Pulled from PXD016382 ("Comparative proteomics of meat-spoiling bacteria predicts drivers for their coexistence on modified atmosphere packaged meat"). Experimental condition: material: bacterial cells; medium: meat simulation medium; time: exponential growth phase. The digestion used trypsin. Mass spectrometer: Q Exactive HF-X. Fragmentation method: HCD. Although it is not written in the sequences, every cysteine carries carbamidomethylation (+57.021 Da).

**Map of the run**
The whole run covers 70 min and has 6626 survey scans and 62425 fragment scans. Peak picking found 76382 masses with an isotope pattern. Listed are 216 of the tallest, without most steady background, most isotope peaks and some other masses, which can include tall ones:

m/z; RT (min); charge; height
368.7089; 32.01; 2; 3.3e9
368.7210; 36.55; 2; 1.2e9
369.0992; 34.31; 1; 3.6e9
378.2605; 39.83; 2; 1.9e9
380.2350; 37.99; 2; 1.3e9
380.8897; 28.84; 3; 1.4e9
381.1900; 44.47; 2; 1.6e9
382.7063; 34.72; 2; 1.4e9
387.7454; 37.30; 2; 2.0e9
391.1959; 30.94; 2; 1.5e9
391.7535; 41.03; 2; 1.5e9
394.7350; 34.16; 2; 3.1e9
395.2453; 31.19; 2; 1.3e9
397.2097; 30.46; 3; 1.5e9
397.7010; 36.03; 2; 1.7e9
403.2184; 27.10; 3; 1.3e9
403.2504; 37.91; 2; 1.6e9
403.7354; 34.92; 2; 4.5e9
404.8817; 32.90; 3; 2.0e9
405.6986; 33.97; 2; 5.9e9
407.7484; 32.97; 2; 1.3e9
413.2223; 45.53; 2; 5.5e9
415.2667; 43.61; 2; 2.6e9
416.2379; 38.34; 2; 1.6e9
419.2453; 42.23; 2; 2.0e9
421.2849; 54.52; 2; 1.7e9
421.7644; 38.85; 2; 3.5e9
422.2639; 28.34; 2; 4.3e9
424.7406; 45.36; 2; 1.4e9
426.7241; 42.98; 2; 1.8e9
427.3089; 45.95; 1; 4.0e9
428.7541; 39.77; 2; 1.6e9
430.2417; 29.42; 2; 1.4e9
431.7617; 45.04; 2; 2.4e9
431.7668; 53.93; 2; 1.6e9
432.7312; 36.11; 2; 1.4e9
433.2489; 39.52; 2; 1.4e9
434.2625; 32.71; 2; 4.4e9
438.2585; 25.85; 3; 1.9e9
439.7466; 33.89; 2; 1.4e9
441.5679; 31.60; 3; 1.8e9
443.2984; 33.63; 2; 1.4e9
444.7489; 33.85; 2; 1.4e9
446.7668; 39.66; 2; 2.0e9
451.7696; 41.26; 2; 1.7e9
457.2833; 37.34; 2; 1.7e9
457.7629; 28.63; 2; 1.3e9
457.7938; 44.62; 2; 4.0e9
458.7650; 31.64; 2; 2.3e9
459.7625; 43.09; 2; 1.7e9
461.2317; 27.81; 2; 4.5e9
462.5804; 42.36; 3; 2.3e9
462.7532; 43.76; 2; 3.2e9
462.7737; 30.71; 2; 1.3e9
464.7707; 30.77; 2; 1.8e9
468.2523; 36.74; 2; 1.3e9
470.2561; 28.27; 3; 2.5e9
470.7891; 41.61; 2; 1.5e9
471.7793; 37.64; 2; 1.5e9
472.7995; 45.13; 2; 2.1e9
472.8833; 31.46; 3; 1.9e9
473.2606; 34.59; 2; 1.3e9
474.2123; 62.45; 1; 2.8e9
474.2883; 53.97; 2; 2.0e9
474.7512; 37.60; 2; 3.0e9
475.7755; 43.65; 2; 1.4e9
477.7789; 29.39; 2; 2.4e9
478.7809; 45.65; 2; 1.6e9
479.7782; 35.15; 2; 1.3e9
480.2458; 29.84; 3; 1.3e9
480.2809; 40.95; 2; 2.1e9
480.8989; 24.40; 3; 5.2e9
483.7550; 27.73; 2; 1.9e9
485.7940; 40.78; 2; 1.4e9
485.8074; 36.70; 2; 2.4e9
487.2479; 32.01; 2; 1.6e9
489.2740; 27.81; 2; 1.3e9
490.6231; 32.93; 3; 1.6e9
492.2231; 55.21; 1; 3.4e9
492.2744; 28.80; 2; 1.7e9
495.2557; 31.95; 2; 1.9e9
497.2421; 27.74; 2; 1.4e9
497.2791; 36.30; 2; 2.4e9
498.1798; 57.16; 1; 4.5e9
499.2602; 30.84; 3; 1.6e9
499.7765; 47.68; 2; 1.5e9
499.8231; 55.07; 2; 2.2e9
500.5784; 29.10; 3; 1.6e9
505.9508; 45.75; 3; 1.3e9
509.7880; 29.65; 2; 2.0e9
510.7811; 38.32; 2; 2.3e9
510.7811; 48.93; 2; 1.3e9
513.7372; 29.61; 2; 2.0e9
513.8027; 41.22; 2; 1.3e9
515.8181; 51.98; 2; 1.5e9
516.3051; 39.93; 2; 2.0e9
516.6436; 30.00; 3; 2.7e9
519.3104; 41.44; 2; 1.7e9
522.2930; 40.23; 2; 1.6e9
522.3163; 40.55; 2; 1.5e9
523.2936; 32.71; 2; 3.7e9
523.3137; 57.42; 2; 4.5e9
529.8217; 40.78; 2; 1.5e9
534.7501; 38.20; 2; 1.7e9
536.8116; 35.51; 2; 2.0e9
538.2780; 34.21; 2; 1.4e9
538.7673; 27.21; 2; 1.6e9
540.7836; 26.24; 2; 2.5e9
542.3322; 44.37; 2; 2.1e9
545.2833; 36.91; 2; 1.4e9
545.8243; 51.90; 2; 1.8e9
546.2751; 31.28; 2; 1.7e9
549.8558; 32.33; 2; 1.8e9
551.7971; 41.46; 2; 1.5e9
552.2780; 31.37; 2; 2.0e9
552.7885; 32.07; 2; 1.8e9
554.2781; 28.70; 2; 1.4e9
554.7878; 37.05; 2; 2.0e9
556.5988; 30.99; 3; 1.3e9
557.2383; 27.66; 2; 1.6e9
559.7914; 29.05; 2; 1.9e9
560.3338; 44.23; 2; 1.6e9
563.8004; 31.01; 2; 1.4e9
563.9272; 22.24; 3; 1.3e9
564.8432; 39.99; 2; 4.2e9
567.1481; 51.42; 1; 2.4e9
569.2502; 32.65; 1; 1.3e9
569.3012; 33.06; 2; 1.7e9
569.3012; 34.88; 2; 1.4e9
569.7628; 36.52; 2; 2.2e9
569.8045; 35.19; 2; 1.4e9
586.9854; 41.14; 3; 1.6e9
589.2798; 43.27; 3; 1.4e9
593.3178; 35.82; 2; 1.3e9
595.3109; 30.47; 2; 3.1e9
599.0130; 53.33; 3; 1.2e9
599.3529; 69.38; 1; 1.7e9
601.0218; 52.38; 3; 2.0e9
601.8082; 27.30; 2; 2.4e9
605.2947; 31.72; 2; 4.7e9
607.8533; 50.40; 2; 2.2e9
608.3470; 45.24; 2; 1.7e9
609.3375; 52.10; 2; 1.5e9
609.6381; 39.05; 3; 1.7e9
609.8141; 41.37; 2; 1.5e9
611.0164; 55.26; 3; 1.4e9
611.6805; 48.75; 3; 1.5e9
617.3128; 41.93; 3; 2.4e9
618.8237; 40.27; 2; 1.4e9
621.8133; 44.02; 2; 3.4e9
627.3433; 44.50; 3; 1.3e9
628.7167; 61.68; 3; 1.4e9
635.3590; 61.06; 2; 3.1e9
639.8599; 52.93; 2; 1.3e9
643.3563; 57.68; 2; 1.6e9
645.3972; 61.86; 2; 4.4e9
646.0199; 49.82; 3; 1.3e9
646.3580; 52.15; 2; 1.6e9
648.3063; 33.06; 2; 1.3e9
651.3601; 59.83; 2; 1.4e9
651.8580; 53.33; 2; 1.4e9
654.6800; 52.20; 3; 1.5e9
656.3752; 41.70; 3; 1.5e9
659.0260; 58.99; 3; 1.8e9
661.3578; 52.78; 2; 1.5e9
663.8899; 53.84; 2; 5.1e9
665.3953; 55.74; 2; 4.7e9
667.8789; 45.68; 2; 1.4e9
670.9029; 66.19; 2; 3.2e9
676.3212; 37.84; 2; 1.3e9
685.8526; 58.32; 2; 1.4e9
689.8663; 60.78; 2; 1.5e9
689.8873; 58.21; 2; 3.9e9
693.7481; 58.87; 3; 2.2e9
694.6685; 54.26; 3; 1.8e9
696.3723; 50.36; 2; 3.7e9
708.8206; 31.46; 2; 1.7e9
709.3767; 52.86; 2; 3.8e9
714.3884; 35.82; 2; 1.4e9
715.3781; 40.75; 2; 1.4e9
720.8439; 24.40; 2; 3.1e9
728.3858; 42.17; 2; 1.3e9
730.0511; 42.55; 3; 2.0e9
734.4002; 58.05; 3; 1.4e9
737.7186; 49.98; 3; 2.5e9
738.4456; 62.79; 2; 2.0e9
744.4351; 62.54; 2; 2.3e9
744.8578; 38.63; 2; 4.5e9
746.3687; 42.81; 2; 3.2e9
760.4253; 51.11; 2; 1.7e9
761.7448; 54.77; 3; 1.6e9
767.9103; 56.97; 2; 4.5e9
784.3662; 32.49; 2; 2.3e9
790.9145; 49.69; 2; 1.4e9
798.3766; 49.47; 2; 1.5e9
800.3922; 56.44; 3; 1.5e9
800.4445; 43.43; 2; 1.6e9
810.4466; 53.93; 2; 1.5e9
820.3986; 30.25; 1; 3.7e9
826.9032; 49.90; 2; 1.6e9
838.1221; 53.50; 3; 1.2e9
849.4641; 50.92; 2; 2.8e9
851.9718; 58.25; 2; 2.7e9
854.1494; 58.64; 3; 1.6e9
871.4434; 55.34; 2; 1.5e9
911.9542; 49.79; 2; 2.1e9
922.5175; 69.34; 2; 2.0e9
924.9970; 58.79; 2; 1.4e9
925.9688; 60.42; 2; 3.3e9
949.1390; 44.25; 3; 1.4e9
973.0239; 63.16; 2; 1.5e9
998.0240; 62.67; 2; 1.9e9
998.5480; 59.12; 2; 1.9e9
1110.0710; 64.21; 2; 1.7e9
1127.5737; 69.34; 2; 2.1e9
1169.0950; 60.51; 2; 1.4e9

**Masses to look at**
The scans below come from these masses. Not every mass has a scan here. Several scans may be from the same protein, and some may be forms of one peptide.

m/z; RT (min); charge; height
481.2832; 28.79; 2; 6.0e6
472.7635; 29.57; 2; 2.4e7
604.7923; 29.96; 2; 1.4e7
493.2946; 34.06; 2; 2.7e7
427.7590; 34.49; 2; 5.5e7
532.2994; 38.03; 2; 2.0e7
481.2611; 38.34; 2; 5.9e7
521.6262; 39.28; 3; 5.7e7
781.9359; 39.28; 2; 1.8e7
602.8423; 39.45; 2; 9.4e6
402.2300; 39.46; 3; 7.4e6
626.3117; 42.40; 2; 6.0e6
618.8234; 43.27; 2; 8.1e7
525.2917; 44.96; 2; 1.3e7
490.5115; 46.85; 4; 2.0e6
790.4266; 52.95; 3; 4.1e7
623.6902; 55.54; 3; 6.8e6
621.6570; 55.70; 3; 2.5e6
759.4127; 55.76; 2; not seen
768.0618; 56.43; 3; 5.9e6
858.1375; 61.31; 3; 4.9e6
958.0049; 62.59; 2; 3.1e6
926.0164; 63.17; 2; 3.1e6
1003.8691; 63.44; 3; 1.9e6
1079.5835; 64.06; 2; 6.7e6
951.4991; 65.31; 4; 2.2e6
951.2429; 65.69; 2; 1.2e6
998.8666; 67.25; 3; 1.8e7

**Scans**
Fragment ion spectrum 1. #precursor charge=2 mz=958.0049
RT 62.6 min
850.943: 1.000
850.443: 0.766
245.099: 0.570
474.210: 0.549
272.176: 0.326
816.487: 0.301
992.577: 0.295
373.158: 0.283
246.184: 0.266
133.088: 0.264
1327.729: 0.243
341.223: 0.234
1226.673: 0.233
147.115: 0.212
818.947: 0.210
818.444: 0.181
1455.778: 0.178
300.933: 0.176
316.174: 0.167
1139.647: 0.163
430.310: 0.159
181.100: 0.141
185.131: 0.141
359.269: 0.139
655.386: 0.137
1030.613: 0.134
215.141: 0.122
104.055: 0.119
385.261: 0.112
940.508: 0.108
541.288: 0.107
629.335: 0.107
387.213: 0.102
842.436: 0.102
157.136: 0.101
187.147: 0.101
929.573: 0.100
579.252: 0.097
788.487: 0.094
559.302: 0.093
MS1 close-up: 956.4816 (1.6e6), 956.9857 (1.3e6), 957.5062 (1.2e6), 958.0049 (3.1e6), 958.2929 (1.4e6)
Candidate: no reliable match

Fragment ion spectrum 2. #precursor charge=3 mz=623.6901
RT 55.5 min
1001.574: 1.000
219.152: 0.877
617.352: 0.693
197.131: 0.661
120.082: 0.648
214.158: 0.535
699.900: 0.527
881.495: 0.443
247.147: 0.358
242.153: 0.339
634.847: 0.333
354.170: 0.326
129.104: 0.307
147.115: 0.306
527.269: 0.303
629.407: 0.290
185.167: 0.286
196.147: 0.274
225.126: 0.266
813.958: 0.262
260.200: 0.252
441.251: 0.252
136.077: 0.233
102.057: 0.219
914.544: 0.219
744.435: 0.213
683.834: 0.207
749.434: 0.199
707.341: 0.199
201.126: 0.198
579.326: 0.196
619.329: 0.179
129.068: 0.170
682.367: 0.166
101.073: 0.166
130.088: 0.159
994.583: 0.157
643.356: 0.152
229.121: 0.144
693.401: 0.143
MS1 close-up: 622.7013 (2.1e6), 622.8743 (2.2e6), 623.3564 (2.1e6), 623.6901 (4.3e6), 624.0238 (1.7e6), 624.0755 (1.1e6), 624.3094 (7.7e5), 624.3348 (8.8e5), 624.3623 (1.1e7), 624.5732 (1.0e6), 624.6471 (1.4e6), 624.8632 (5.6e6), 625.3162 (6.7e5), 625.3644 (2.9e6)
Candidate: QIEVLQYIHEQVQLK at M+1
Assignment confidence: confident
Lower-ranked matches: none found
Source protein: LexA repressor (lexA, A0AAW9JRL2)
Fragment ions:
ion	m/z
precursor-H2O+++	617.352
a2	214.158
y11++	699.900
y7	881.495
b2	242.153
y10-NH3++	634.847
b3-NH3	354.170
y1-H2O	129.104
y1	147.115
b2-NH3	225.126
y13++	813.958
y2	260.200
y7++	441.251
Imm-Y	136.077
Imm-E	102.057
y6	744.435
y12++	749.434
internal EV-CO	201.126
y9++	579.326
b11-H2O++	682.367
a1	101.073
y1-NH3	130.088
y8	994.583
y10++	643.356
internal EV	229.121
b6-H2O	693.401

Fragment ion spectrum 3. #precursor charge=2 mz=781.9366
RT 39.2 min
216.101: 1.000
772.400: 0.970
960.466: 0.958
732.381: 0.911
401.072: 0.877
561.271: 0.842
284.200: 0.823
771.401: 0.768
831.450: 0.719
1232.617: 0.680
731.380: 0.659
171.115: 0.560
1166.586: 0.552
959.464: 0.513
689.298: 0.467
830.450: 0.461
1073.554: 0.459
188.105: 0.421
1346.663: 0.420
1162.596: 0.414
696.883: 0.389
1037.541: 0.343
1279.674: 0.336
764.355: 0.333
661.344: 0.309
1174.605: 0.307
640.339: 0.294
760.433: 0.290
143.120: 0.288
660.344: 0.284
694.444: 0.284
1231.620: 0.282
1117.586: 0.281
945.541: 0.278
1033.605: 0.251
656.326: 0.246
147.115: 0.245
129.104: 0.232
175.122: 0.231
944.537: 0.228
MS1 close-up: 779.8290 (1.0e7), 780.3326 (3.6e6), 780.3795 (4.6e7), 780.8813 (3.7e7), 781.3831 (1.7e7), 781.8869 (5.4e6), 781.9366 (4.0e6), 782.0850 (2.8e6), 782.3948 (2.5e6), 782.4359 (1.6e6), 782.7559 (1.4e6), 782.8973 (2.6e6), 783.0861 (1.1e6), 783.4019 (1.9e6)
Candidate: AVIIENYGGKEELK
Assignment confidence: confident
Lower-ranked matches: none found
Source protein: NADP-dependent oxidoreductase (RAK27_09380, A0AAW9K3T0)
Fragment ions:
ion	m/z
b3	284.200
b2	171.115
y10	1166.586
y12++	696.883
y9	1037.541
y11	1279.674
y11++	640.339
y7	760.433
a2	143.120
y1	147.115
y1-H2O	129.104

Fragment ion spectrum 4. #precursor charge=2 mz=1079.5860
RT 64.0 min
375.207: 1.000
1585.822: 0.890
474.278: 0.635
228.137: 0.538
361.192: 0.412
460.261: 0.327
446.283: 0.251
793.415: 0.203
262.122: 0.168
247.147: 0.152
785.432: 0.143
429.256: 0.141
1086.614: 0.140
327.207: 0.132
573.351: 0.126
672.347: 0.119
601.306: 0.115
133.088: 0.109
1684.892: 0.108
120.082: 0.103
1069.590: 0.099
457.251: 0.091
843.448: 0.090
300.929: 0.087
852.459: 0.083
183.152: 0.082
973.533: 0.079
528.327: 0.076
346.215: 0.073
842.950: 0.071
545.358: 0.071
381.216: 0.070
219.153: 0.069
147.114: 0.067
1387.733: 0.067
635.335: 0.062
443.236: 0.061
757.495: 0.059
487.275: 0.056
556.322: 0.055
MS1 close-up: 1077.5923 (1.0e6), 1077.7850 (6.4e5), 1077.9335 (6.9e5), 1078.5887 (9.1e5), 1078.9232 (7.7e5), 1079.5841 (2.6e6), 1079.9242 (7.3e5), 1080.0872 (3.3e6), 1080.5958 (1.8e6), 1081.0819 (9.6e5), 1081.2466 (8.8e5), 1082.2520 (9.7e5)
Candidate: INFVVPTGNFGNILAGYYAK
Assignment confidence: probable
Lower-ranked matches: none found
Source protein: Threonine synthase (thrC, A0AAW9K2K4)
Fragment ions:
ion	m/z
b3	375.207
y15	1585.822
b4	474.278
b2	228.137
internal NFV	361.192
internal NFVV	460.261
a4	446.283
y15++	793.415
internal NF	262.122
internal FV	247.147
y7	785.432
b5	573.351
y6	672.347
y5	601.306
y16	1684.892
Imm-F	120.082
y10	1069.590
b4-NH3	457.251
y16++ 13C	843.448
internal FVV	346.215
y16++	842.950
y3	381.216
internal FV-CO	219.153
y1	147.114
b5-NH3	556.322

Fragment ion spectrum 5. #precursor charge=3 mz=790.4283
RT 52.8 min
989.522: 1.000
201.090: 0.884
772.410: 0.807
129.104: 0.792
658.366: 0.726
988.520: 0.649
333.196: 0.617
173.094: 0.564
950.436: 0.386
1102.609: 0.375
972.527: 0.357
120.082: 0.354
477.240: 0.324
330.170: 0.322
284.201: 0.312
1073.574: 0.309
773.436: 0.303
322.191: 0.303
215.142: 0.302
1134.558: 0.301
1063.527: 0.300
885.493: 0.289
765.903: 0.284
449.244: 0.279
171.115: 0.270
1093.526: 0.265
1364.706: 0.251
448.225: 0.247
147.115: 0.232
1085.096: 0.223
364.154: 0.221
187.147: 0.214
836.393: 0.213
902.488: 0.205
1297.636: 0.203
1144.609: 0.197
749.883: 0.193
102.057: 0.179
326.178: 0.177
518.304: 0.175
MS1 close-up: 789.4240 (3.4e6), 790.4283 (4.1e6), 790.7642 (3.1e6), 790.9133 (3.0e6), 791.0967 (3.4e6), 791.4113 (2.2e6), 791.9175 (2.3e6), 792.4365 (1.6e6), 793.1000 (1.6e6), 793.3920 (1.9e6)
Candidate: AEANQVIIKEEATSINPIDWK
Assignment confidence: confident
Lower-ranked matches: none found
Source protein: NADP-dependent oxidoreductase (RAK27_09380, A0AAW9K3T0)
Fragment ions:
ion	m/z
b2	201.090
y6	772.410
y1-H2O	129.104
y5	658.366
y2	333.196
a2	173.094
y8	972.527
y9	1073.574
y7	885.493
y13++	765.903
y3	448.225
y1	147.115
y19++	1085.096
y10	1144.609
Imm-E	102.057
internal PID	326.178
Likely also present: AVLYAINGGVDEMTK, 2+, precursor 790.91. Ions: b2 171.115, b3 284.201, b5 518.304, y8 836.393, y9 950.436, y10 1063.527, y11 1134.558

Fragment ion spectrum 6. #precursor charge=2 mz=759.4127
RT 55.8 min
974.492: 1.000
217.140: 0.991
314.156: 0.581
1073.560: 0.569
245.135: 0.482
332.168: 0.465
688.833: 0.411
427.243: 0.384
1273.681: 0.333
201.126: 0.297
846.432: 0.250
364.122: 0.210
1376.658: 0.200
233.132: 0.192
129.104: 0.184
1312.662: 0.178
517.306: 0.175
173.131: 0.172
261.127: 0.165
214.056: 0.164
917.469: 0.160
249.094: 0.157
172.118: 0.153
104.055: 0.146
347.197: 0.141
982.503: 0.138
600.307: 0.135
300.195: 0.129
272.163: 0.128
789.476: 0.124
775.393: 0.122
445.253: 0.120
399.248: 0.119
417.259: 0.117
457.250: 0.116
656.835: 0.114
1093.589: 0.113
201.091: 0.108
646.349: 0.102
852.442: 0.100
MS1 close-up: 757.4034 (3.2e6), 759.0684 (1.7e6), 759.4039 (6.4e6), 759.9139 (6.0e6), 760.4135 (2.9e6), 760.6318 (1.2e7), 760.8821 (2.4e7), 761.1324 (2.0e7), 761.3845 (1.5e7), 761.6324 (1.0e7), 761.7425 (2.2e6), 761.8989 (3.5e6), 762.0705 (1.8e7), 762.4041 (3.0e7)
Candidate: MISIVGAAEEGLAEK
Assignment confidence: probable
Lower-ranked matches: none found
Source protein: NADP-dependent oxidoreductase (RAK27_09380, A0AAW9K3T0)
Fragment ions:
ion	m/z
y10	974.492
a2	217.140
b3-H2O	314.156
y11	1073.560
b2	245.135
b3	332.168
b4-H2O	427.243
y13	1273.681
internal IS	201.126
y8	846.432
y1-H2O	129.104
y5	517.306
internal IS-CO	173.131
y9	917.469
Imm-M	104.055
y3	347.197
internal SIV	300.195
y7	775.393
b4	445.253
a4	417.259
internal AE	201.091
y6	646.349

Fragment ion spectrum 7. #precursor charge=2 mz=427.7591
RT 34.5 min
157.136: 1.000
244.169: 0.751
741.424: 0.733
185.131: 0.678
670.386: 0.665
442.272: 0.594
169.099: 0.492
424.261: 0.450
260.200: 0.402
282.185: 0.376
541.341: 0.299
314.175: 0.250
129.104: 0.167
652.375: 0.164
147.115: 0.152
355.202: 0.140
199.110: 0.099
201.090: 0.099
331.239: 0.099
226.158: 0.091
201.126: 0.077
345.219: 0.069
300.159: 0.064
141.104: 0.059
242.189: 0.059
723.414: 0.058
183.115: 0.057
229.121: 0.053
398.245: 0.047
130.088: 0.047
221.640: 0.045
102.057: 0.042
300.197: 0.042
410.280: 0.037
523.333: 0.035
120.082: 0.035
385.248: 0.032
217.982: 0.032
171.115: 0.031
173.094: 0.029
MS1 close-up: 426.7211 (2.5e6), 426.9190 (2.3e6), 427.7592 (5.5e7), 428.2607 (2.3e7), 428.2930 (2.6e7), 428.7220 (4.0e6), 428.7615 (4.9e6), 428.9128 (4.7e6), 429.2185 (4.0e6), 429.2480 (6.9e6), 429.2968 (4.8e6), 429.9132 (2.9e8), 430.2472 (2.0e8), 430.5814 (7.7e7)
Candidate: LAEVPTPK
Assignment confidence: confident
Lower-ranked matches: none found
Source protein: NADP-dependent oxidoreductase (RAK27_09380, A0AAW9K3T0)
Fragment ions:
ion	m/z
a2	157.136
y2	244.169
y7	741.424
b2	185.131
y6	670.386
y4	442.272
y4-H2O	424.261
y5	541.341
b3	314.175
y1-H2O	129.104
y6-H2O	652.375
y1	147.115
internal PT	199.110
internal AE	201.090
y2-H2O	226.158
internal EV-CO	201.126
y3	345.219
internal AEV	300.159
y7-H2O	723.414
internal EV	229.121
y1-NH3	130.088
y4++	221.640
Imm-E	102.057
y5-H2O	523.333
internal PT-CO	171.115
internal AE-CO	173.094

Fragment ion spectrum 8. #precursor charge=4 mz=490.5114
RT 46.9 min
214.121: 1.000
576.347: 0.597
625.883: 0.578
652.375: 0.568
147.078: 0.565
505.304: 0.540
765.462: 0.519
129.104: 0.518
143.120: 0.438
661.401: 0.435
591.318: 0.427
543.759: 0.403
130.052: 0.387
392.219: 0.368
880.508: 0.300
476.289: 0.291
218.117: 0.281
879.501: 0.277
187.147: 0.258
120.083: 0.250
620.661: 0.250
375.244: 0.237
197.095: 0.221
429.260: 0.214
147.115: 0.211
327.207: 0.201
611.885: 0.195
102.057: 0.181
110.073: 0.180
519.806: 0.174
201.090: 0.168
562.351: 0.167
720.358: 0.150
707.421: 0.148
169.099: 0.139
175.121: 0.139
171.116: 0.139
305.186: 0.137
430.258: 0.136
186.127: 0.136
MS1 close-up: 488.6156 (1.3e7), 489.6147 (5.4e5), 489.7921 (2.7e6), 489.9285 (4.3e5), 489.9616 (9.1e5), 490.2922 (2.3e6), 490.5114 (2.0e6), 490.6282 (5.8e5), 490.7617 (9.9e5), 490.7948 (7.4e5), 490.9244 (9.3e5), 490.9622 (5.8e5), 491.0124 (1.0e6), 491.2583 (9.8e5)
Candidate: VGDTHYLELSHGATLAFK
Assignment confidence: possible
Lower-ranked matches: none found
Source protein: Threonine synthase (thrC, A0AAW9K2K4), if the peptide is right
Fragment ions:
ion	m/z
a2	129.104
Imm-F	120.083
y1	147.115
Imm-H	110.073
y7	707.421

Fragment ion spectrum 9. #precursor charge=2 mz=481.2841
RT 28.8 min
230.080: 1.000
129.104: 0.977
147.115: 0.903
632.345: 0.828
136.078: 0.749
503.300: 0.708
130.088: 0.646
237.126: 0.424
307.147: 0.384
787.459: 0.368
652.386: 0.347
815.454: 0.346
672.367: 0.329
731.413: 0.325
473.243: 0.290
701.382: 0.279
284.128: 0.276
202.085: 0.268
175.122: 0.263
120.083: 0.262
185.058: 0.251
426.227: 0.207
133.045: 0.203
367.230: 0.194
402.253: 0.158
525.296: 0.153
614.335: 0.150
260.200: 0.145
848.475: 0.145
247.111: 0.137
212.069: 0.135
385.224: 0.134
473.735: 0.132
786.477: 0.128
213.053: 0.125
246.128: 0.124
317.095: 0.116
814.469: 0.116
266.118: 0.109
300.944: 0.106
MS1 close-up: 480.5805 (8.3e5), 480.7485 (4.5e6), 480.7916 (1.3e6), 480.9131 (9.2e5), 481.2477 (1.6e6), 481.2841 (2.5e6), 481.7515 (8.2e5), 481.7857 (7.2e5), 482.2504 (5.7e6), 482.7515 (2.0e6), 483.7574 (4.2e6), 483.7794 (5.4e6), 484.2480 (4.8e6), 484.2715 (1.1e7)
Candidate: IDRPIGYK
Assignment confidence: confident
Lower-ranked matches: none found
Source protein: inorganic diphosphatase (RAK27_06330, A0AAW9JSL2)
Fragment ions:
ion	m/z
y1-H2O	129.104
y1	147.115
Imm-Y	136.078
y1-NH3	130.088
a7	787.459
b6	652.386
b7	815.454
y6++	367.230
y7	848.475
b3	385.224

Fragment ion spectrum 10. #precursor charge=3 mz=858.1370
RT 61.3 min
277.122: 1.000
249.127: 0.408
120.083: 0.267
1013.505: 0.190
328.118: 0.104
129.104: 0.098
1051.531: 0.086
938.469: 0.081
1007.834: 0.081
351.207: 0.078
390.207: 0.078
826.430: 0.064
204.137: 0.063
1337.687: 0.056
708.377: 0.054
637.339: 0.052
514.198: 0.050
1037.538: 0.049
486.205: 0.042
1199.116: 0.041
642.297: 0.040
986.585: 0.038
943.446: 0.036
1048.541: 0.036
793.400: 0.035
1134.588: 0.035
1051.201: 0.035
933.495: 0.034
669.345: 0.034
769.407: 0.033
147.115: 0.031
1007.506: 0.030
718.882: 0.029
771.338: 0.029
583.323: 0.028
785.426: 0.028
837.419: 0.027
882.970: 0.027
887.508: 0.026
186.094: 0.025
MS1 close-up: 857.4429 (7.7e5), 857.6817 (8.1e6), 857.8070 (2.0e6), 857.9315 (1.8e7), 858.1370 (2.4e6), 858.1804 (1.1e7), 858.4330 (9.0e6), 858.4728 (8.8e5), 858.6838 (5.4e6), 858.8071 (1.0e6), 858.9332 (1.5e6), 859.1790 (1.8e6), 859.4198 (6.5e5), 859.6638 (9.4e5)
Candidate: LGDKINFVVPTGNFGNILAGYYAK at M+1
Assignment confidence: possible
Lower-ranked matches: none found
Source protein: Threonine synthase (thrC, A0AAW9K2K4), if the peptide is right
Fragment ions:
ion	m/z
Imm-F	120.083
y1-H2O	129.104
b9	986.585
y15++	793.400
y1	147.115
y7	785.426
b8	887.508

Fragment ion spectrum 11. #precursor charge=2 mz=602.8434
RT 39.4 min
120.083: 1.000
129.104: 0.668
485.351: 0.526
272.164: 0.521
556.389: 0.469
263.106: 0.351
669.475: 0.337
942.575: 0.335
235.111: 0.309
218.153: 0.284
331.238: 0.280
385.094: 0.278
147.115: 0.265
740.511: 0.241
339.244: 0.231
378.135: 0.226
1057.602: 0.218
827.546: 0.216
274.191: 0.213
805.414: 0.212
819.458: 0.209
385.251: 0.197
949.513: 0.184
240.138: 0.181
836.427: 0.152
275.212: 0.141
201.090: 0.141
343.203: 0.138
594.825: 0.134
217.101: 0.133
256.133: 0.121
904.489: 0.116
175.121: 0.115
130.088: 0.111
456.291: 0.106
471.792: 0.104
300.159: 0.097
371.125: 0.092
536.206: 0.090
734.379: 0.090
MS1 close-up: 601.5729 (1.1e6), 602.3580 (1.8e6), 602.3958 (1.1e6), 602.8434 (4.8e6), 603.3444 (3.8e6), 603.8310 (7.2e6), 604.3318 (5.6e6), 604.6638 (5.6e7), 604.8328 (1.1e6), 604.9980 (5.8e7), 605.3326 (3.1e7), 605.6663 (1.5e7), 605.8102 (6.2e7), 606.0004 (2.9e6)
Candidate: FDDSAIAPLKK
Assignment confidence: confident
Lower-ranked matches: none found
Source protein: Threonine synthase (thrC, A0AAW9K2K4)
Fragment ions:
ion	m/z
Imm-F	120.083
y1-H2O	129.104
y4	485.351
internal SAI	272.164
y5	556.389
b2	263.106
y6	669.475
y9	942.575
a2	235.111
y1	147.115
y7	740.511
internal PLK	339.244
b3	378.135
y10	1057.602
y8	827.546
y2	275.212
internal SAIA	343.203
y1-NH3	130.088
y9++	471.792
b5	536.206
Likely also present: EAVVADTLETR, 2+, precursor 602.33. Ions: y1 175.121, b2 201.090, b3 300.159, y6 734.379, y7 805.414, y8 904.489

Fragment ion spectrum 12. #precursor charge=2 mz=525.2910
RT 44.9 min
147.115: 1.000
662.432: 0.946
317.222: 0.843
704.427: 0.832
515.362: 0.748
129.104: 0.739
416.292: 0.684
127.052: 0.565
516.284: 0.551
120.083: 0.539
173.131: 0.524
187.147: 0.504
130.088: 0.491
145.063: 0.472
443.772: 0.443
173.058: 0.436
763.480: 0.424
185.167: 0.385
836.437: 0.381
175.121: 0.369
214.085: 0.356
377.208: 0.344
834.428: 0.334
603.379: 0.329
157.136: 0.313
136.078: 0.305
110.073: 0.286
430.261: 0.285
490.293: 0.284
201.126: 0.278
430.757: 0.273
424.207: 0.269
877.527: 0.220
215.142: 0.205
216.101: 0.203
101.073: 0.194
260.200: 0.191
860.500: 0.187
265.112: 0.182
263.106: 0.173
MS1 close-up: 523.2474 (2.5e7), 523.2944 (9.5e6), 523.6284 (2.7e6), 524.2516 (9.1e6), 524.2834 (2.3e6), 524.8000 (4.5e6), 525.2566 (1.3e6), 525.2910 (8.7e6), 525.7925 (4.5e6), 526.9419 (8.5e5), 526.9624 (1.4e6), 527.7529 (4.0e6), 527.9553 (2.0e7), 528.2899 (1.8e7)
Candidate: GDNTFVVGIK
Assignment confidence: confident
Lower-ranked matches: none found
Source protein: Threonine synthase (thrC, A0AAW9K2K4)
Fragment ions:
ion	m/z
y1	147.115
y6	662.432
y3	317.222
y5	515.362
y1-H2O	129.104
y4	416.292
precursor-H2O++	516.284
Imm-F	120.083
y1-NH3	130.088
a2	145.063
b2	173.058
y7	763.480
y8-H2O++	430.261
y8-NH3++	430.757
y8	877.527
internal NT	216.101
y2	260.200
y8-NH3	860.500
Likely also present: GSSLTLLTEK, 2+, precursor 524.80. Ions: y3 377.208, y4 490.293, y5 603.379, y6 704.427

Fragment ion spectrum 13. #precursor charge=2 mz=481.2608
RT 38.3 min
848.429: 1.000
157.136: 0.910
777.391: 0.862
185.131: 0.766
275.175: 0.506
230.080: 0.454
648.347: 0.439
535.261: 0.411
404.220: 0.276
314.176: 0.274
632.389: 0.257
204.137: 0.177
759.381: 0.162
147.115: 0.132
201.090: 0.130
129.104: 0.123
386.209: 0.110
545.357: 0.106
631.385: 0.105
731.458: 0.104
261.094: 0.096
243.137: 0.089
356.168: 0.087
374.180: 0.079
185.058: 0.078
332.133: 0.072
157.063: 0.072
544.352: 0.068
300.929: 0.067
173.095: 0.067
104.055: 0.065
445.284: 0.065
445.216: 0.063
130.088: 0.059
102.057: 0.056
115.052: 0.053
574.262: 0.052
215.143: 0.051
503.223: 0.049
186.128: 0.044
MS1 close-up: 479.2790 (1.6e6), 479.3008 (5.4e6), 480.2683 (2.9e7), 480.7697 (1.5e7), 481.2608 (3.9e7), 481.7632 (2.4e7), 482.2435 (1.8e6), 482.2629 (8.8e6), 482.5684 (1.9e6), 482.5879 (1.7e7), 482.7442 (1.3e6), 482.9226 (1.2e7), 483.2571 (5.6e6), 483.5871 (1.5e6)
Candidate: IAELMEAGK
Assignment confidence: confident
Lower-ranked matches: none found
Source protein: NADP-dependent oxidoreductase (RAK27_09380, A0AAW9K3T0)
Fragment ions:
ion	m/z
y8	848.429
a2	157.136
y7	777.391
b2	185.131
y3	275.175
y6	648.347
y5	535.261
y4	404.220
b3	314.176
y2	204.137
y7-H2O	759.381
y1	147.115
internal AE	201.090
y1-H2O	129.104
y4-H2O	386.209
internal ME	261.094
internal EL	243.137
internal ELM-H2O	356.168
internal ELM	374.180
internal MEA	332.133
internal AE-CO	173.095
Imm-M	104.055
internal AELM	445.216
y1-NH3	130.088
Imm-E	102.057
internal EL-CO	215.143
internal ELME	503.223
y2-H2O	186.128

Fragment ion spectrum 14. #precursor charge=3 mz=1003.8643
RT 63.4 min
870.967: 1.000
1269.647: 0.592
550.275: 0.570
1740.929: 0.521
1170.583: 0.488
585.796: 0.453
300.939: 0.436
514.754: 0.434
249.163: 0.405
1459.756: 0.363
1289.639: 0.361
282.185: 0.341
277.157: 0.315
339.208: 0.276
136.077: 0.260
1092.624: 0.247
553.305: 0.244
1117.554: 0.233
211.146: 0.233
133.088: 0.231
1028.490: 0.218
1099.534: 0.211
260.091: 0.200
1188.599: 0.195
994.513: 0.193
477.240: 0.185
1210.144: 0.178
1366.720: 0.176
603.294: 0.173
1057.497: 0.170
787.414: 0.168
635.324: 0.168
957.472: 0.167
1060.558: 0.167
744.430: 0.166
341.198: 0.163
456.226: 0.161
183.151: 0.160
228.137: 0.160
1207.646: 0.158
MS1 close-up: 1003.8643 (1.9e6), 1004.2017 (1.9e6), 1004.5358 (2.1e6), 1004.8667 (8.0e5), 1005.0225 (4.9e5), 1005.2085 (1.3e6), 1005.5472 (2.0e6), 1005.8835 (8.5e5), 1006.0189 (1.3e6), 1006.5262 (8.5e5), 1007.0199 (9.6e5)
Candidate: IPENVTSSEAAAVPLAGLTAW[Oxidation]QALFDHGK
Assignment confidence: possible
Lower-ranked matches: PIENVTSSEAAAVPLAGLTAW[Oxidation]QALFDHGK (unlikely)
Source protein: NADP-dependent oxidoreductase (RAK27_09380, A0AAW9K3T0), if the peptide is right
Fragment ions for the leading candidate:
ion	m/z
y16++	870.967
b13	1269.647
y9-H2O++	550.275
y16	1740.929
b12	1170.583
y10-H2O++	585.796
y13	1459.756
y11	1289.639
internal PLA	282.185
internal AAVP	339.208
b5	553.305
y9	1117.554
b2	211.146
b10	1028.490
b11	1099.534
y10	1188.599
y5	603.294
y7	787.414
b9	957.472
y3	341.198
y4	456.226
a2	183.151

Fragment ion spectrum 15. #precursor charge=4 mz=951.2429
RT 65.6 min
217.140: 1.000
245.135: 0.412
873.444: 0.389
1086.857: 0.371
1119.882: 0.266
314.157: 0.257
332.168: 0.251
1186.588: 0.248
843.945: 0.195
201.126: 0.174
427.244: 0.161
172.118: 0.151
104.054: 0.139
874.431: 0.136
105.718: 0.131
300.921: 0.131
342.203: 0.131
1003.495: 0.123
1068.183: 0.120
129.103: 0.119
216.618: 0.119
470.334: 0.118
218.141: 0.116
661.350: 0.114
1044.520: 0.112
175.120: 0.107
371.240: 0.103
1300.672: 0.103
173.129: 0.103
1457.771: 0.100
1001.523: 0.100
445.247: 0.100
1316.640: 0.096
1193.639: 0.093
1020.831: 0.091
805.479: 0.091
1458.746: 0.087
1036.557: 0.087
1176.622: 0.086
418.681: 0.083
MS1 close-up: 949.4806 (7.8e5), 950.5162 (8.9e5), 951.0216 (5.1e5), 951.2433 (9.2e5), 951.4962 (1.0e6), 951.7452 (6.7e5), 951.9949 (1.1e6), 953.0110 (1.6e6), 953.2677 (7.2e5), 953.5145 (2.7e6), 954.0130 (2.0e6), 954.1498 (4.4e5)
Against scan 6, this peptide measures about 2284.13 Da heavier. Recurring here: that scan's b2, b3 and b4.
Candidate: MISIVGAAEEGLAEKYDVYFDSIWLKPN[Deamidated]GEQLSK
Assignment confidence: possible
Lower-ranked matches: none found
Source protein: NADP-dependent oxidoreductase (RAK27_09380, A0AAW9K3T0), if the peptide is right
Fragment ions:
ion	m/z
a2	217.140
b2	245.135
y8	873.444
y29+++	1086.857
y30+++	1119.882
b3-H2O	314.157
b3	332.168
y32+++	1186.588
b4-H2O	427.244
Imm-M	104.054
y1-H2O	129.103
a2 13C	218.141
y6	661.350
y11	1300.672
y9	1001.523
b4	445.247

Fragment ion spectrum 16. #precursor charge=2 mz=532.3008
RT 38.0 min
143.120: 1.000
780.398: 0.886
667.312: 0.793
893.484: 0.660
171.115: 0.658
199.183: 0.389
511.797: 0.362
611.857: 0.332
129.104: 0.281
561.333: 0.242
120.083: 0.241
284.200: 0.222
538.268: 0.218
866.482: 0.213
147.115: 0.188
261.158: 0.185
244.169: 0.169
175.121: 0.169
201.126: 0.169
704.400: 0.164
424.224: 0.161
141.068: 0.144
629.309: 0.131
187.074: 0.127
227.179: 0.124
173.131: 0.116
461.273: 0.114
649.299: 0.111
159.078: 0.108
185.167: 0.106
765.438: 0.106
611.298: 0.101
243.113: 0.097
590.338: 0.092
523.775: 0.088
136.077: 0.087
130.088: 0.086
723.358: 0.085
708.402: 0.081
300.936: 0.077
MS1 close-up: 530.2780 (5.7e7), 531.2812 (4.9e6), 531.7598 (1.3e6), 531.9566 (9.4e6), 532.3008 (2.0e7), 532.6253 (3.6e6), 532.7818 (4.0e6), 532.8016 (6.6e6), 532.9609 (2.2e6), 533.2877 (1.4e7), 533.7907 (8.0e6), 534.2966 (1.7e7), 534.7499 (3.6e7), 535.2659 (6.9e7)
Compared with scan 3, the neutral mass is about 499.27 Da lighter. Recurring here: that scan's b2, b3 and y1. Shifted by that mass: scan 3's y7 to 261.158 (y3 here), y9 to 538.268 (y5 here), y10 to 667.312 (y6 here), y11 to 780.398 (y7 here).
Candidate: AVIIENYGGK
Assignment confidence: confident
Lower-ranked matches: none found
Source protein: NADP-dependent oxidoreductase (RAK27_09380, A0AAW9K3T0)
Fragment ions:
ion	m/z
a2	143.120
y7	780.398
y6	667.312
y8	893.484
b2	171.115
internal II-CO	199.183
y1-H2O	129.104
b3	284.200
y5	538.268
y1	147.115
y3	261.158
y4	424.224
internal II	227.179
y6-H2O	649.299
Imm-Y	136.077
y1-NH3	130.088

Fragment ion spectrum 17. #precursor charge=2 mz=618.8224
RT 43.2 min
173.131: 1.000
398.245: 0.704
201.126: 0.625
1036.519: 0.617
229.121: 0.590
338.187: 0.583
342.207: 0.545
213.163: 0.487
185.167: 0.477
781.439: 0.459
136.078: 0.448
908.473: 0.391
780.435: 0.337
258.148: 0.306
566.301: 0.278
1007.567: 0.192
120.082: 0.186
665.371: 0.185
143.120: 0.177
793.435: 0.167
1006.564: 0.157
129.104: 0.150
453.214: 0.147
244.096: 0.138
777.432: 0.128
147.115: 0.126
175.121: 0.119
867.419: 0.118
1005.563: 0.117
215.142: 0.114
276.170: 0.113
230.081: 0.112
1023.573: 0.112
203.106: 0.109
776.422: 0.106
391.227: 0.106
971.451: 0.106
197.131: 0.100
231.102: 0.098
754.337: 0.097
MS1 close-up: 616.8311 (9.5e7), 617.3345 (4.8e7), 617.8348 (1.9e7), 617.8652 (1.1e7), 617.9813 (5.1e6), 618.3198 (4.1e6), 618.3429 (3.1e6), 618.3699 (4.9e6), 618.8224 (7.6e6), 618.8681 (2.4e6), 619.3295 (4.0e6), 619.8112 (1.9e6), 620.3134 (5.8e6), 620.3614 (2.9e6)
Candidate: SLGADQVIDYR
Assignment confidence: confident
Lower-ranked matches: none found
Source protein: NADP-dependent oxidoreductase (RAK27_09380, A0AAW9K3T0)
Fragment ions:
ion	m/z
a2	173.131
b2	201.126
y9	1036.519
internal ID	229.121
y2	338.187
internal VI	213.163
internal VI-CO	185.167
Imm-Y	136.078
b3	258.148
y4	566.301
y5	665.371
y6	793.435
y3	453.214
internal DQ	244.096
y1	175.121

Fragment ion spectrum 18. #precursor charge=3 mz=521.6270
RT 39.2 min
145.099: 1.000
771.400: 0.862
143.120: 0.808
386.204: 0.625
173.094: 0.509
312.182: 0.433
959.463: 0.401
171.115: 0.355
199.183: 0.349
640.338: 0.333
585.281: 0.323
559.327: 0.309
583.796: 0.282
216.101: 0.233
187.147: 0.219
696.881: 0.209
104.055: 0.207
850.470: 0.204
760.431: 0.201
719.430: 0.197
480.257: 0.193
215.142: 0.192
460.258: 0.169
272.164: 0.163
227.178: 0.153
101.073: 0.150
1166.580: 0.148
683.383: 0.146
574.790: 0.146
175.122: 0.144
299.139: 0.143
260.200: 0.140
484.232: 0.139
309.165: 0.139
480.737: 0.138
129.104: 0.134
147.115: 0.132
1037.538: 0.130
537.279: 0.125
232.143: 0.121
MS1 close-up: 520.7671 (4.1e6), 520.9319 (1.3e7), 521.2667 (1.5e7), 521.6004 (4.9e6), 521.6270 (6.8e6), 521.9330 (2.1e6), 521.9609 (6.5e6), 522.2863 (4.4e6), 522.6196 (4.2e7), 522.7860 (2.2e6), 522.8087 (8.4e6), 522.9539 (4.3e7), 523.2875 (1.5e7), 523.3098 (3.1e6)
Same neutral mass as scan 3, at another charge and at about the same time. The peaks in common include that scan's b2, y1, y7, y9, y10, y11++ and y12++.
Candidate: AVIIENYGGKEELK
Assignment confidence: confident
Lower-ranked matches: none found
Source protein: NADP-dependent oxidoreductase (RAK27_09380, A0AAW9K3T0)
Fragment ions:
ion	m/z
a2	143.120
b2	171.115
y11++	640.338
y10++	583.796
y12++	696.881
y7	760.431
y10	1166.580
y10-H2O++	574.790
y2	260.200
y1-H2O	129.104
y1	147.115
y9	1037.538

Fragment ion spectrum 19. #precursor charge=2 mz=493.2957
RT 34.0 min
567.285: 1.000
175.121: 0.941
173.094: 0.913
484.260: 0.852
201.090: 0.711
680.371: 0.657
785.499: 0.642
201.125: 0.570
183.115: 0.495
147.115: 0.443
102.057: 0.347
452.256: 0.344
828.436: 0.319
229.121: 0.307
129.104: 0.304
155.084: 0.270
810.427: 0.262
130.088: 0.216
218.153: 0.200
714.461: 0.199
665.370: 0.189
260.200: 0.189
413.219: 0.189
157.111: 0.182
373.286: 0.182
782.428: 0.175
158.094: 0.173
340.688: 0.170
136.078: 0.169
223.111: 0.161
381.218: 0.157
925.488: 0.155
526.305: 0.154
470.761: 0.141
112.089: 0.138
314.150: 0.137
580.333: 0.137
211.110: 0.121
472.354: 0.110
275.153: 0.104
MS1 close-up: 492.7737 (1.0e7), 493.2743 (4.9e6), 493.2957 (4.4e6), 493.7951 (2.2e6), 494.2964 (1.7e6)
Candidate: AEANQVIIK
Assignment confidence: confident
Lower-ranked matches: none found
Source protein: NADP-dependent oxidoreductase (RAK27_09380, A0AAW9K3T0)
Fragment ions:
ion	m/z
a2	173.094
b2	201.090
y7	785.499
y1	147.115
Imm-E	102.057
y1-H2O	129.104
y1-NH3	130.088
y6	714.461
y2	260.200
internal ANQV	413.219
y3	373.286
internal ANQ	314.150
y4	472.354
Likely also present: RYIFTER, 2+, precursor 492.77. Ions: y1 175.121, b4 580.333, y5 665.370, b6 810.427, y6 828.436

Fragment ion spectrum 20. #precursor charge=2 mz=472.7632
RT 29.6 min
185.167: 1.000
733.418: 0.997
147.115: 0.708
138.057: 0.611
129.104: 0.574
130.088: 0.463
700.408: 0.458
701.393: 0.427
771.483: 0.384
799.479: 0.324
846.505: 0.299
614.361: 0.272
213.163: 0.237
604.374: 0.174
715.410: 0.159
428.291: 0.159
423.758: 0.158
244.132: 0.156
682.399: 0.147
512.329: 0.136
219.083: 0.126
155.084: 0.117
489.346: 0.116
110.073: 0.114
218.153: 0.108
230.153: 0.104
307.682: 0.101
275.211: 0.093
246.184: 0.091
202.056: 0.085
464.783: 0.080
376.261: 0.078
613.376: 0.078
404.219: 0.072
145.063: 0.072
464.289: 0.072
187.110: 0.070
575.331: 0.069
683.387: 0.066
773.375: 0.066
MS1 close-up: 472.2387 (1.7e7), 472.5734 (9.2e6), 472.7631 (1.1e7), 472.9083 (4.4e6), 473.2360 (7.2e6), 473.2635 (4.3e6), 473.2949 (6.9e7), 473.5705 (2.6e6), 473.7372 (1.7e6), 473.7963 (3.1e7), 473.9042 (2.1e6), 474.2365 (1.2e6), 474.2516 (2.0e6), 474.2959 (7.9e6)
Candidate: SGVSPIQEK
Assignment confidence: confident
Lower-ranked matches: none found
Source protein: Threonine synthase (thrC, A0AAW9K2K4)
Fragment ions:
ion	m/z
y1	147.115
y1-H2O	129.104
y1-NH3	130.088
y6	701.393
y5	614.361
b3	244.132
y5++	307.682
y3	404.219
b2	145.063
y6-H2O	683.387
Likely also present: RLIETSVK, 2+, precursor 473.30. Ions: y2 246.184, b4 512.329, b5 613.376, b6 700.408, b7 799.479

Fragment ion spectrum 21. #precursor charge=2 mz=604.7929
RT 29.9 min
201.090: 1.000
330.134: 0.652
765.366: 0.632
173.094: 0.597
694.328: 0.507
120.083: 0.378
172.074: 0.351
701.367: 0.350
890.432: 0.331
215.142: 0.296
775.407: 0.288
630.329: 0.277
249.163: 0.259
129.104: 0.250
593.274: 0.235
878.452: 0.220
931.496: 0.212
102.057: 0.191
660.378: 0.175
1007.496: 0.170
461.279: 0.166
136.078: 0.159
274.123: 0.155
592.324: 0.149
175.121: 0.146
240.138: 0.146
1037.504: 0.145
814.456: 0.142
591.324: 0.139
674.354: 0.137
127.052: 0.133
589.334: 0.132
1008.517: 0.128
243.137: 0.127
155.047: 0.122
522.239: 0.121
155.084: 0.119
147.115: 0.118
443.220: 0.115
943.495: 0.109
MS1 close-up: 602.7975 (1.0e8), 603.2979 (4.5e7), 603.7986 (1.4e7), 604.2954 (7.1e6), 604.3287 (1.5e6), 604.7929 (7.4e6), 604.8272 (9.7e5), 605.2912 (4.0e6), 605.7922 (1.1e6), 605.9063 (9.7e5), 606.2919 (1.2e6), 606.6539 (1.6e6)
Candidate: GNFDDAQTNVK
Assignment confidence: probable
Lower-ranked matches: none found
Source protein: Threonine synthase (thrC, A0AAW9K2K4)
Fragment ions:
ion	m/z
Imm-F	120.083
b2	172.074
y8	890.432
y7	775.407
y1-H2O	129.104
y6	660.378
y4	461.279
y9	1037.504
y5	589.334
b2-NH3	155.047
y1	147.115

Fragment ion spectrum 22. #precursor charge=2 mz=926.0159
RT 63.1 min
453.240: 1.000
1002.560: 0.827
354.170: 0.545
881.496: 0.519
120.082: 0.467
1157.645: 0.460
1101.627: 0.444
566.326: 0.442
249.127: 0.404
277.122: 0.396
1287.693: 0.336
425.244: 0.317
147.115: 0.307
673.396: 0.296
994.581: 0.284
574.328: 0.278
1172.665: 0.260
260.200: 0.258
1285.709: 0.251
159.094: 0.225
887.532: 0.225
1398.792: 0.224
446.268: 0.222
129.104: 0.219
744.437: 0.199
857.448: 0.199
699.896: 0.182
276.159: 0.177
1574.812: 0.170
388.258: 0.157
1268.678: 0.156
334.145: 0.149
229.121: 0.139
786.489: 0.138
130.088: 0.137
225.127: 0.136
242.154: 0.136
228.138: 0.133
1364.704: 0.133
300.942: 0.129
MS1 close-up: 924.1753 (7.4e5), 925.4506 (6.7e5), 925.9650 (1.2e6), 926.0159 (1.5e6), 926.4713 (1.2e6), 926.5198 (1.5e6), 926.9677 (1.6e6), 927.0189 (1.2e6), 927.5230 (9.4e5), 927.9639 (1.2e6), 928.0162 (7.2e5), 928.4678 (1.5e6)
Candidate: [Gln->pyro-Glu]-QIEVLQYIHEQVQLK
Assignment confidence: confident
Lower-ranked matches: none found
Source protein: LexA repressor (lexA, A0AAW9JRL2)
Fragment ions:
ion	m/z
b4	453.240
b3	354.170
y7	881.496
y9	1157.645
b5	566.326
a4	425.244
y1	147.115
y8	994.581
y2	260.200
y10	1285.709
y11	1398.792
y1-H2O	129.104
y6	744.437
b7	857.448
y11++	699.896
b13-NH3	1574.812
y3	388.258
y10-NH3	1268.678
internal EV	229.121
y1-NH3	130.088
b2	225.127
internal LQ	242.154
internal QV	228.138
b11	1364.704
Likely also present: FEGTEDAVDTIVQAVEK, 2+, precursor 925.97. Ions: y2 276.159, b2 277.122, b3 334.145, y4 446.268, y5 574.328, y6 673.396, y8 887.532, y9 1002.560, y10 1101.627, y11 1172.665, y12 1287.693

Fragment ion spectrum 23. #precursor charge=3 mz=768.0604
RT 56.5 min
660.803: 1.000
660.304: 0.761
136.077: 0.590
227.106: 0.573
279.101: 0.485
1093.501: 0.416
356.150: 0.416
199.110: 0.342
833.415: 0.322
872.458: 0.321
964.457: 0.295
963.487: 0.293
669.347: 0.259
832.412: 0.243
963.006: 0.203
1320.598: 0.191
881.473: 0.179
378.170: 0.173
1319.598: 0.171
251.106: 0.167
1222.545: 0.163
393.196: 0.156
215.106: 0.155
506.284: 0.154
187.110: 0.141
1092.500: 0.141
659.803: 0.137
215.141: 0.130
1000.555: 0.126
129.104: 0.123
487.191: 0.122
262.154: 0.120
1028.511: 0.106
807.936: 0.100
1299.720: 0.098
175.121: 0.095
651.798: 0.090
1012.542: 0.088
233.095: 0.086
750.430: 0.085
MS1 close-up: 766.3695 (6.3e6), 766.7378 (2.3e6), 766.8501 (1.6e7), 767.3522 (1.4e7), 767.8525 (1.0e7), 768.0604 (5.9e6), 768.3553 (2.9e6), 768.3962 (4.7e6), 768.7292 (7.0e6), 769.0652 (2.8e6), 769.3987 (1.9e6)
Candidate: YDVYFDSIWLKPNGEQLSK
Assignment confidence: probable
Lower-ranked matches: none found
Source protein: NADP-dependent oxidoreductase (RAK27_09380, A0AAW9K3T0)
Fragment ions:
ion	m/z
Imm-Y	136.077
b2	279.101
y8	872.458
y16++	963.006
y15++	881.473
b3	378.170
a2	251.106
y9	1000.555
y1-H2O	129.104
y14++	807.936
y11	1299.720
y17++	1012.542
y13++	750.430

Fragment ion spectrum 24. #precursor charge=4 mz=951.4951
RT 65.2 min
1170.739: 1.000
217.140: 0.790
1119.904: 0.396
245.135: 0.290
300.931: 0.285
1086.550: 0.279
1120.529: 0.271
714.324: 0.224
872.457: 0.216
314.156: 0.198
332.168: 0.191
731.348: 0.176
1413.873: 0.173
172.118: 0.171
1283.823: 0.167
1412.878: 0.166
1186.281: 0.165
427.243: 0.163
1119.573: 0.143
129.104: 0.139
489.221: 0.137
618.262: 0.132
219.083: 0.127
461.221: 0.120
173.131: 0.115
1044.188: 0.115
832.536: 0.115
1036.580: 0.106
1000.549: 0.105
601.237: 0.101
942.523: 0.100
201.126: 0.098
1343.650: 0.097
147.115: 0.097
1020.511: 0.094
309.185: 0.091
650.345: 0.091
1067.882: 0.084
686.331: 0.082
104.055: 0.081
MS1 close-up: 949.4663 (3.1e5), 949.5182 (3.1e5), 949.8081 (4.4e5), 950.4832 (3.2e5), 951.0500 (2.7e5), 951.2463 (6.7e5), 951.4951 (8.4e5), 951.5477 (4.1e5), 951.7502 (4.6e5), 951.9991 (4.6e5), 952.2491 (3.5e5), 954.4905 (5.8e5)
Candidate: MISIVGAAEEGLAEKYDVYFDSIWLKPNGEQLSK at M+2
Assignment confidence: probable
Lower-ranked matches: none found
Source protein: NADP-dependent oxidoreductase (RAK27_09380, A0AAW9K3T0)
Fragment ions:
ion	m/z
a2	217.140
y30+++ 13C	1119.904
b2	245.135
y29+++	1086.550
b9	872.457
b3-H2O	314.156
b3	332.168
y32+++	1186.281
b4-H2O	427.243
y30+++	1119.573
y1-H2O	129.104
y9	1000.549
y1	147.115
b19++	1020.511
Imm-M	104.055

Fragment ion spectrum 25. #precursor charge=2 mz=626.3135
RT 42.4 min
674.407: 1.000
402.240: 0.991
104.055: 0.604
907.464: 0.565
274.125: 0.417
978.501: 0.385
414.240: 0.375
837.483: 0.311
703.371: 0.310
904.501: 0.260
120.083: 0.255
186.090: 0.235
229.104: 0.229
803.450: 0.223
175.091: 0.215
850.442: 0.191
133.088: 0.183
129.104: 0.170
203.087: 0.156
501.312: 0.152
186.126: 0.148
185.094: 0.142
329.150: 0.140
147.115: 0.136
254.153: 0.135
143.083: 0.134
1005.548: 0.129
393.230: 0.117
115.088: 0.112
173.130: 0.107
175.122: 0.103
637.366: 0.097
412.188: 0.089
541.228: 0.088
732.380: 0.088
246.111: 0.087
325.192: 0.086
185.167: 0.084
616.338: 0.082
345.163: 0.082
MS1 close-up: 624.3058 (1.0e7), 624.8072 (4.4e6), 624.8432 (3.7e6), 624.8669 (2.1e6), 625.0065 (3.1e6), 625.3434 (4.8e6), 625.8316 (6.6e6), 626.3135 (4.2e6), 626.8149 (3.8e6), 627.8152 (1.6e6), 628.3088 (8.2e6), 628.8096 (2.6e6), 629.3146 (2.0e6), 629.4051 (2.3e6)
Candidate: AAMAGFSDVPGTK
Assignment confidence: confident
Lower-ranked matches: none found
Source protein: Threonine synthase (thrC, A0AAW9K2K4)
Fragment ions:
ion	m/z
y4	402.240
Imm-M	104.055
y9	907.464
b3	274.125
y10	978.501
y7	703.371
Imm-F	120.083
internal AM-CO	175.091
y8	850.442
y1-H2O	129.104
internal AM	203.087
y5	501.312
y1	147.115
internal VPG	254.153
b2	143.083
a2	115.088
y6	616.338
b4	345.163
Likely also present: SGTTTEPAIAFR, 2+, precursor 625.83. Ions: y1 175.122, b3 246.111, y3 393.230, y6 674.407, y7 803.450, y8 904.501, y9 1005.548

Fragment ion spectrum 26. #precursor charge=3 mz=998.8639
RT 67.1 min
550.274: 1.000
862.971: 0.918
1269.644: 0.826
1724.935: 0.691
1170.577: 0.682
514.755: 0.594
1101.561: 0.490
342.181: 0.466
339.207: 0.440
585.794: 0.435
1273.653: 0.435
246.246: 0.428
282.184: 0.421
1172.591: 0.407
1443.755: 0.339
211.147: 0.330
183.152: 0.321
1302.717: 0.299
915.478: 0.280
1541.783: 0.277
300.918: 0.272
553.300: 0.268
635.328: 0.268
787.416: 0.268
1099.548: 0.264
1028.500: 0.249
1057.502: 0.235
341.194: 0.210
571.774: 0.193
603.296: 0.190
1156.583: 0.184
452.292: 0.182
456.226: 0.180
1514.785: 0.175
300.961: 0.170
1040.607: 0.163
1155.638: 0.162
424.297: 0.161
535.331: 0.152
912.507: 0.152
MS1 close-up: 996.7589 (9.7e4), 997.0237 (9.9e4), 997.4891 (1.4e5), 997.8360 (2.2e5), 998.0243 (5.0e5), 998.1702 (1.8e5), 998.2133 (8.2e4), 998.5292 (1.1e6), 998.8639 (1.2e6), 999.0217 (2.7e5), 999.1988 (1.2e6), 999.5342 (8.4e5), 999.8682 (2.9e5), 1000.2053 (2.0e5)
Candidate: IPENVTSSEAAAVPLAGLTAWQALFDHGK at M+1
Assignment confidence: probable
Lower-ranked matches: PIENVTSSEAAAVPLAGLTAWQALFDHGK at M+1 (unlikely)
Source protein: NADP-dependent oxidoreductase (RAK27_09380, A0AAW9K3T0)
Fragment ions for the leading candidate:
ion	m/z
y16++	862.971
b13	1269.644
y16	1724.935
b12	1170.577
y9	1101.561
internal AAVP	339.207
y11	1273.653
internal PLA	282.184
y10	1172.591
y13	1443.755
b2	211.147
a2	183.152
y8	915.478
b5	553.300
y7	787.416
b11	1099.548
b10	1028.500
y3	341.194
y5	603.296
internal PLAGL	452.292
y4	456.226
y14	1514.785
y17++	912.507

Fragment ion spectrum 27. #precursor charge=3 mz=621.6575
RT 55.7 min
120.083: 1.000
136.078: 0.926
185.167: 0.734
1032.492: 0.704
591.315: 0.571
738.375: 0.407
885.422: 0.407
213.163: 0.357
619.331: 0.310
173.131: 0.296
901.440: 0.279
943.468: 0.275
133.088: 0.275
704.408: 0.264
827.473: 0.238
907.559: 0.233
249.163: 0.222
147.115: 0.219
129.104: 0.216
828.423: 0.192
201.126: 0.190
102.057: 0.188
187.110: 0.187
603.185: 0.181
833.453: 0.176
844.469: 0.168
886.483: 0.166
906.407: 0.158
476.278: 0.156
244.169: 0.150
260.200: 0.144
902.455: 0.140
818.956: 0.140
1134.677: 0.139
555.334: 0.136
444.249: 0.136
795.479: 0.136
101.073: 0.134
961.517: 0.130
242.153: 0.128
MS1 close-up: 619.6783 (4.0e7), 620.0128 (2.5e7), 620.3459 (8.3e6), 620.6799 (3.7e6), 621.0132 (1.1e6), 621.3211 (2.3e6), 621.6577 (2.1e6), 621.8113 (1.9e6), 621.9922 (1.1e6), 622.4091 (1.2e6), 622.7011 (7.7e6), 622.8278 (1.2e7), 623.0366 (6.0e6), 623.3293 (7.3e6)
Candidate: KSVEFLEQYFDSEIK at M+1
Assignment confidence: confident
Lower-ranked matches: none found
Source protein: inorganic diphosphatase (RAK27_06330, A0AAW9JSL2)
Fragment ions:
ion	m/z
Imm-F	120.083
Imm-Y	136.078
b5	591.315
y6	738.375
y7	901.440
b6	704.408
y1	147.115
y1-H2O	129.104
Imm-E	102.057
b7	833.453
y4	476.278
y2	260.200
b4	444.249
Imm-Q	101.073
b8	961.517

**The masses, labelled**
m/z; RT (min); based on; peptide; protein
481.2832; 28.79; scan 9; IDRPIGYK; inorganic diphosphatase (A0AAW9JSL2)
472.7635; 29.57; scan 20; SGVSPIQEK; thrC
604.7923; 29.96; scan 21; GNFDDAQTNVK; thrC
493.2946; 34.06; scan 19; AEANQVIIK; NADP-dependent oxidoreductase (A0AAW9K3T0)
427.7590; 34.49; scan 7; LAEVPTPK; NADP-dependent oxidoreductase (A0AAW9K3T0)
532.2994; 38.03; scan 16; AVIIENYGGK; NADP-dependent oxidoreductase (A0AAW9K3T0)
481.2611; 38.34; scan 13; IAELMEAGK; NADP-dependent oxidoreductase (A0AAW9K3T0)
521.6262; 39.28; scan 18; AVIIENYGGKEELK; NADP-dependent oxidoreductase (A0AAW9K3T0)
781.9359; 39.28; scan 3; AVIIENYGGKEELK; NADP-dependent oxidoreductase (A0AAW9K3T0)
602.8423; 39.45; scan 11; FDDSAIAPLKK; thrC
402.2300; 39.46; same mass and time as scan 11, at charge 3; FDDSAIAPLKK; thrC
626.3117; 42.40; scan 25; AAMAGFSDVPGTK; thrC
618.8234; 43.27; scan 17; SLGADQVIDYR; NADP-dependent oxidoreductase (A0AAW9K3T0)
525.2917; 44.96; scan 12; GDNTFVVGIK; thrC
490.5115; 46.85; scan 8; VGDTHYLELSHGATLAFK (uncertain); thrC, if the peptide is right
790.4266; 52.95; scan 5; AEANQVIIKEEATSINPIDWK; NADP-dependent oxidoreductase (A0AAW9K3T0)
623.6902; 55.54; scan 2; QIEVLQYIHEQVQLK at M+1; lexA
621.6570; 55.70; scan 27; KSVEFLEQYFDSEIK at M+1; inorganic diphosphatase (A0AAW9JSL2)
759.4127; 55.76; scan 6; MISIVGAAEEGLAEK; NADP-dependent oxidoreductase (A0AAW9K3T0)
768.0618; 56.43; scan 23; YDVYFDSIWLKPNGEQLSK; NADP-dependent oxidoreductase (A0AAW9K3T0)
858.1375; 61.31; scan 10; LGDKINFVVPTGNFGNILAGYYAK at M+1 (only a guess); thrC, if the peptide is right
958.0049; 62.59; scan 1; no label; -
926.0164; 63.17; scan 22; [Gln->pyro-Glu]-QIEVLQYIHEQVQLK; lexA
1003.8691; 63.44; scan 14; IPENVTSSEAAAVPLAGLTAW[Oxidation]QALFDHGK (only a guess); NADP-dependent oxidoreductase (A0AAW9K3T0), if the peptide is right
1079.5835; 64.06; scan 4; INFVVPTGNFGNILAGYYAK; thrC
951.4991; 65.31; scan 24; MISIVGAAEEGLAEKYDVYFDSIWLKPNGEQLSK at M+2; NADP-dependent oxidoreductase (A0AAW9K3T0)
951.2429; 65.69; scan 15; MISIVGAAEEGLAEKYDVYFDSIWLKPN[Deamidated]GEQLSK (uncertain); NADP-dependent oxidoreductase (A0AAW9K3T0), if the peptide is right
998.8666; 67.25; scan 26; IPENVTSSEAAAVPLAGLTAWQALFDHGK at M+1; NADP-dependent oxidoreductase (A0AAW9K3T0)

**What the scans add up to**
- Scans 3, 5, 6, 7, 13, 16, 17, 18, 19, 23, 24 and 26: 11 peptides of NADP-dependent oxidoreductase (RAK27_09380, A0AAW9K3T0). These scans cover residues 3-45, 113-141, 186-196 and 233-275 of its 312 residues. Scans 14 and 15 may belong here too.
- Scans 4, 11, 12, 20, 21 and 25: 6 peptides of Threonine synthase (thrC, A0AAW9K2K4). These scans cover residues 84-94, 149-161, 169-177, 184-204 and 260-279 of its 497 residues. Scans 8 and 10 may belong here too.
- Scans 9 and 27: 2 peptides of inorganic diphosphatase (RAK27_06330, A0AAW9JSL2). These scans cover residues 10-17 and 92-106 of its 109 residues.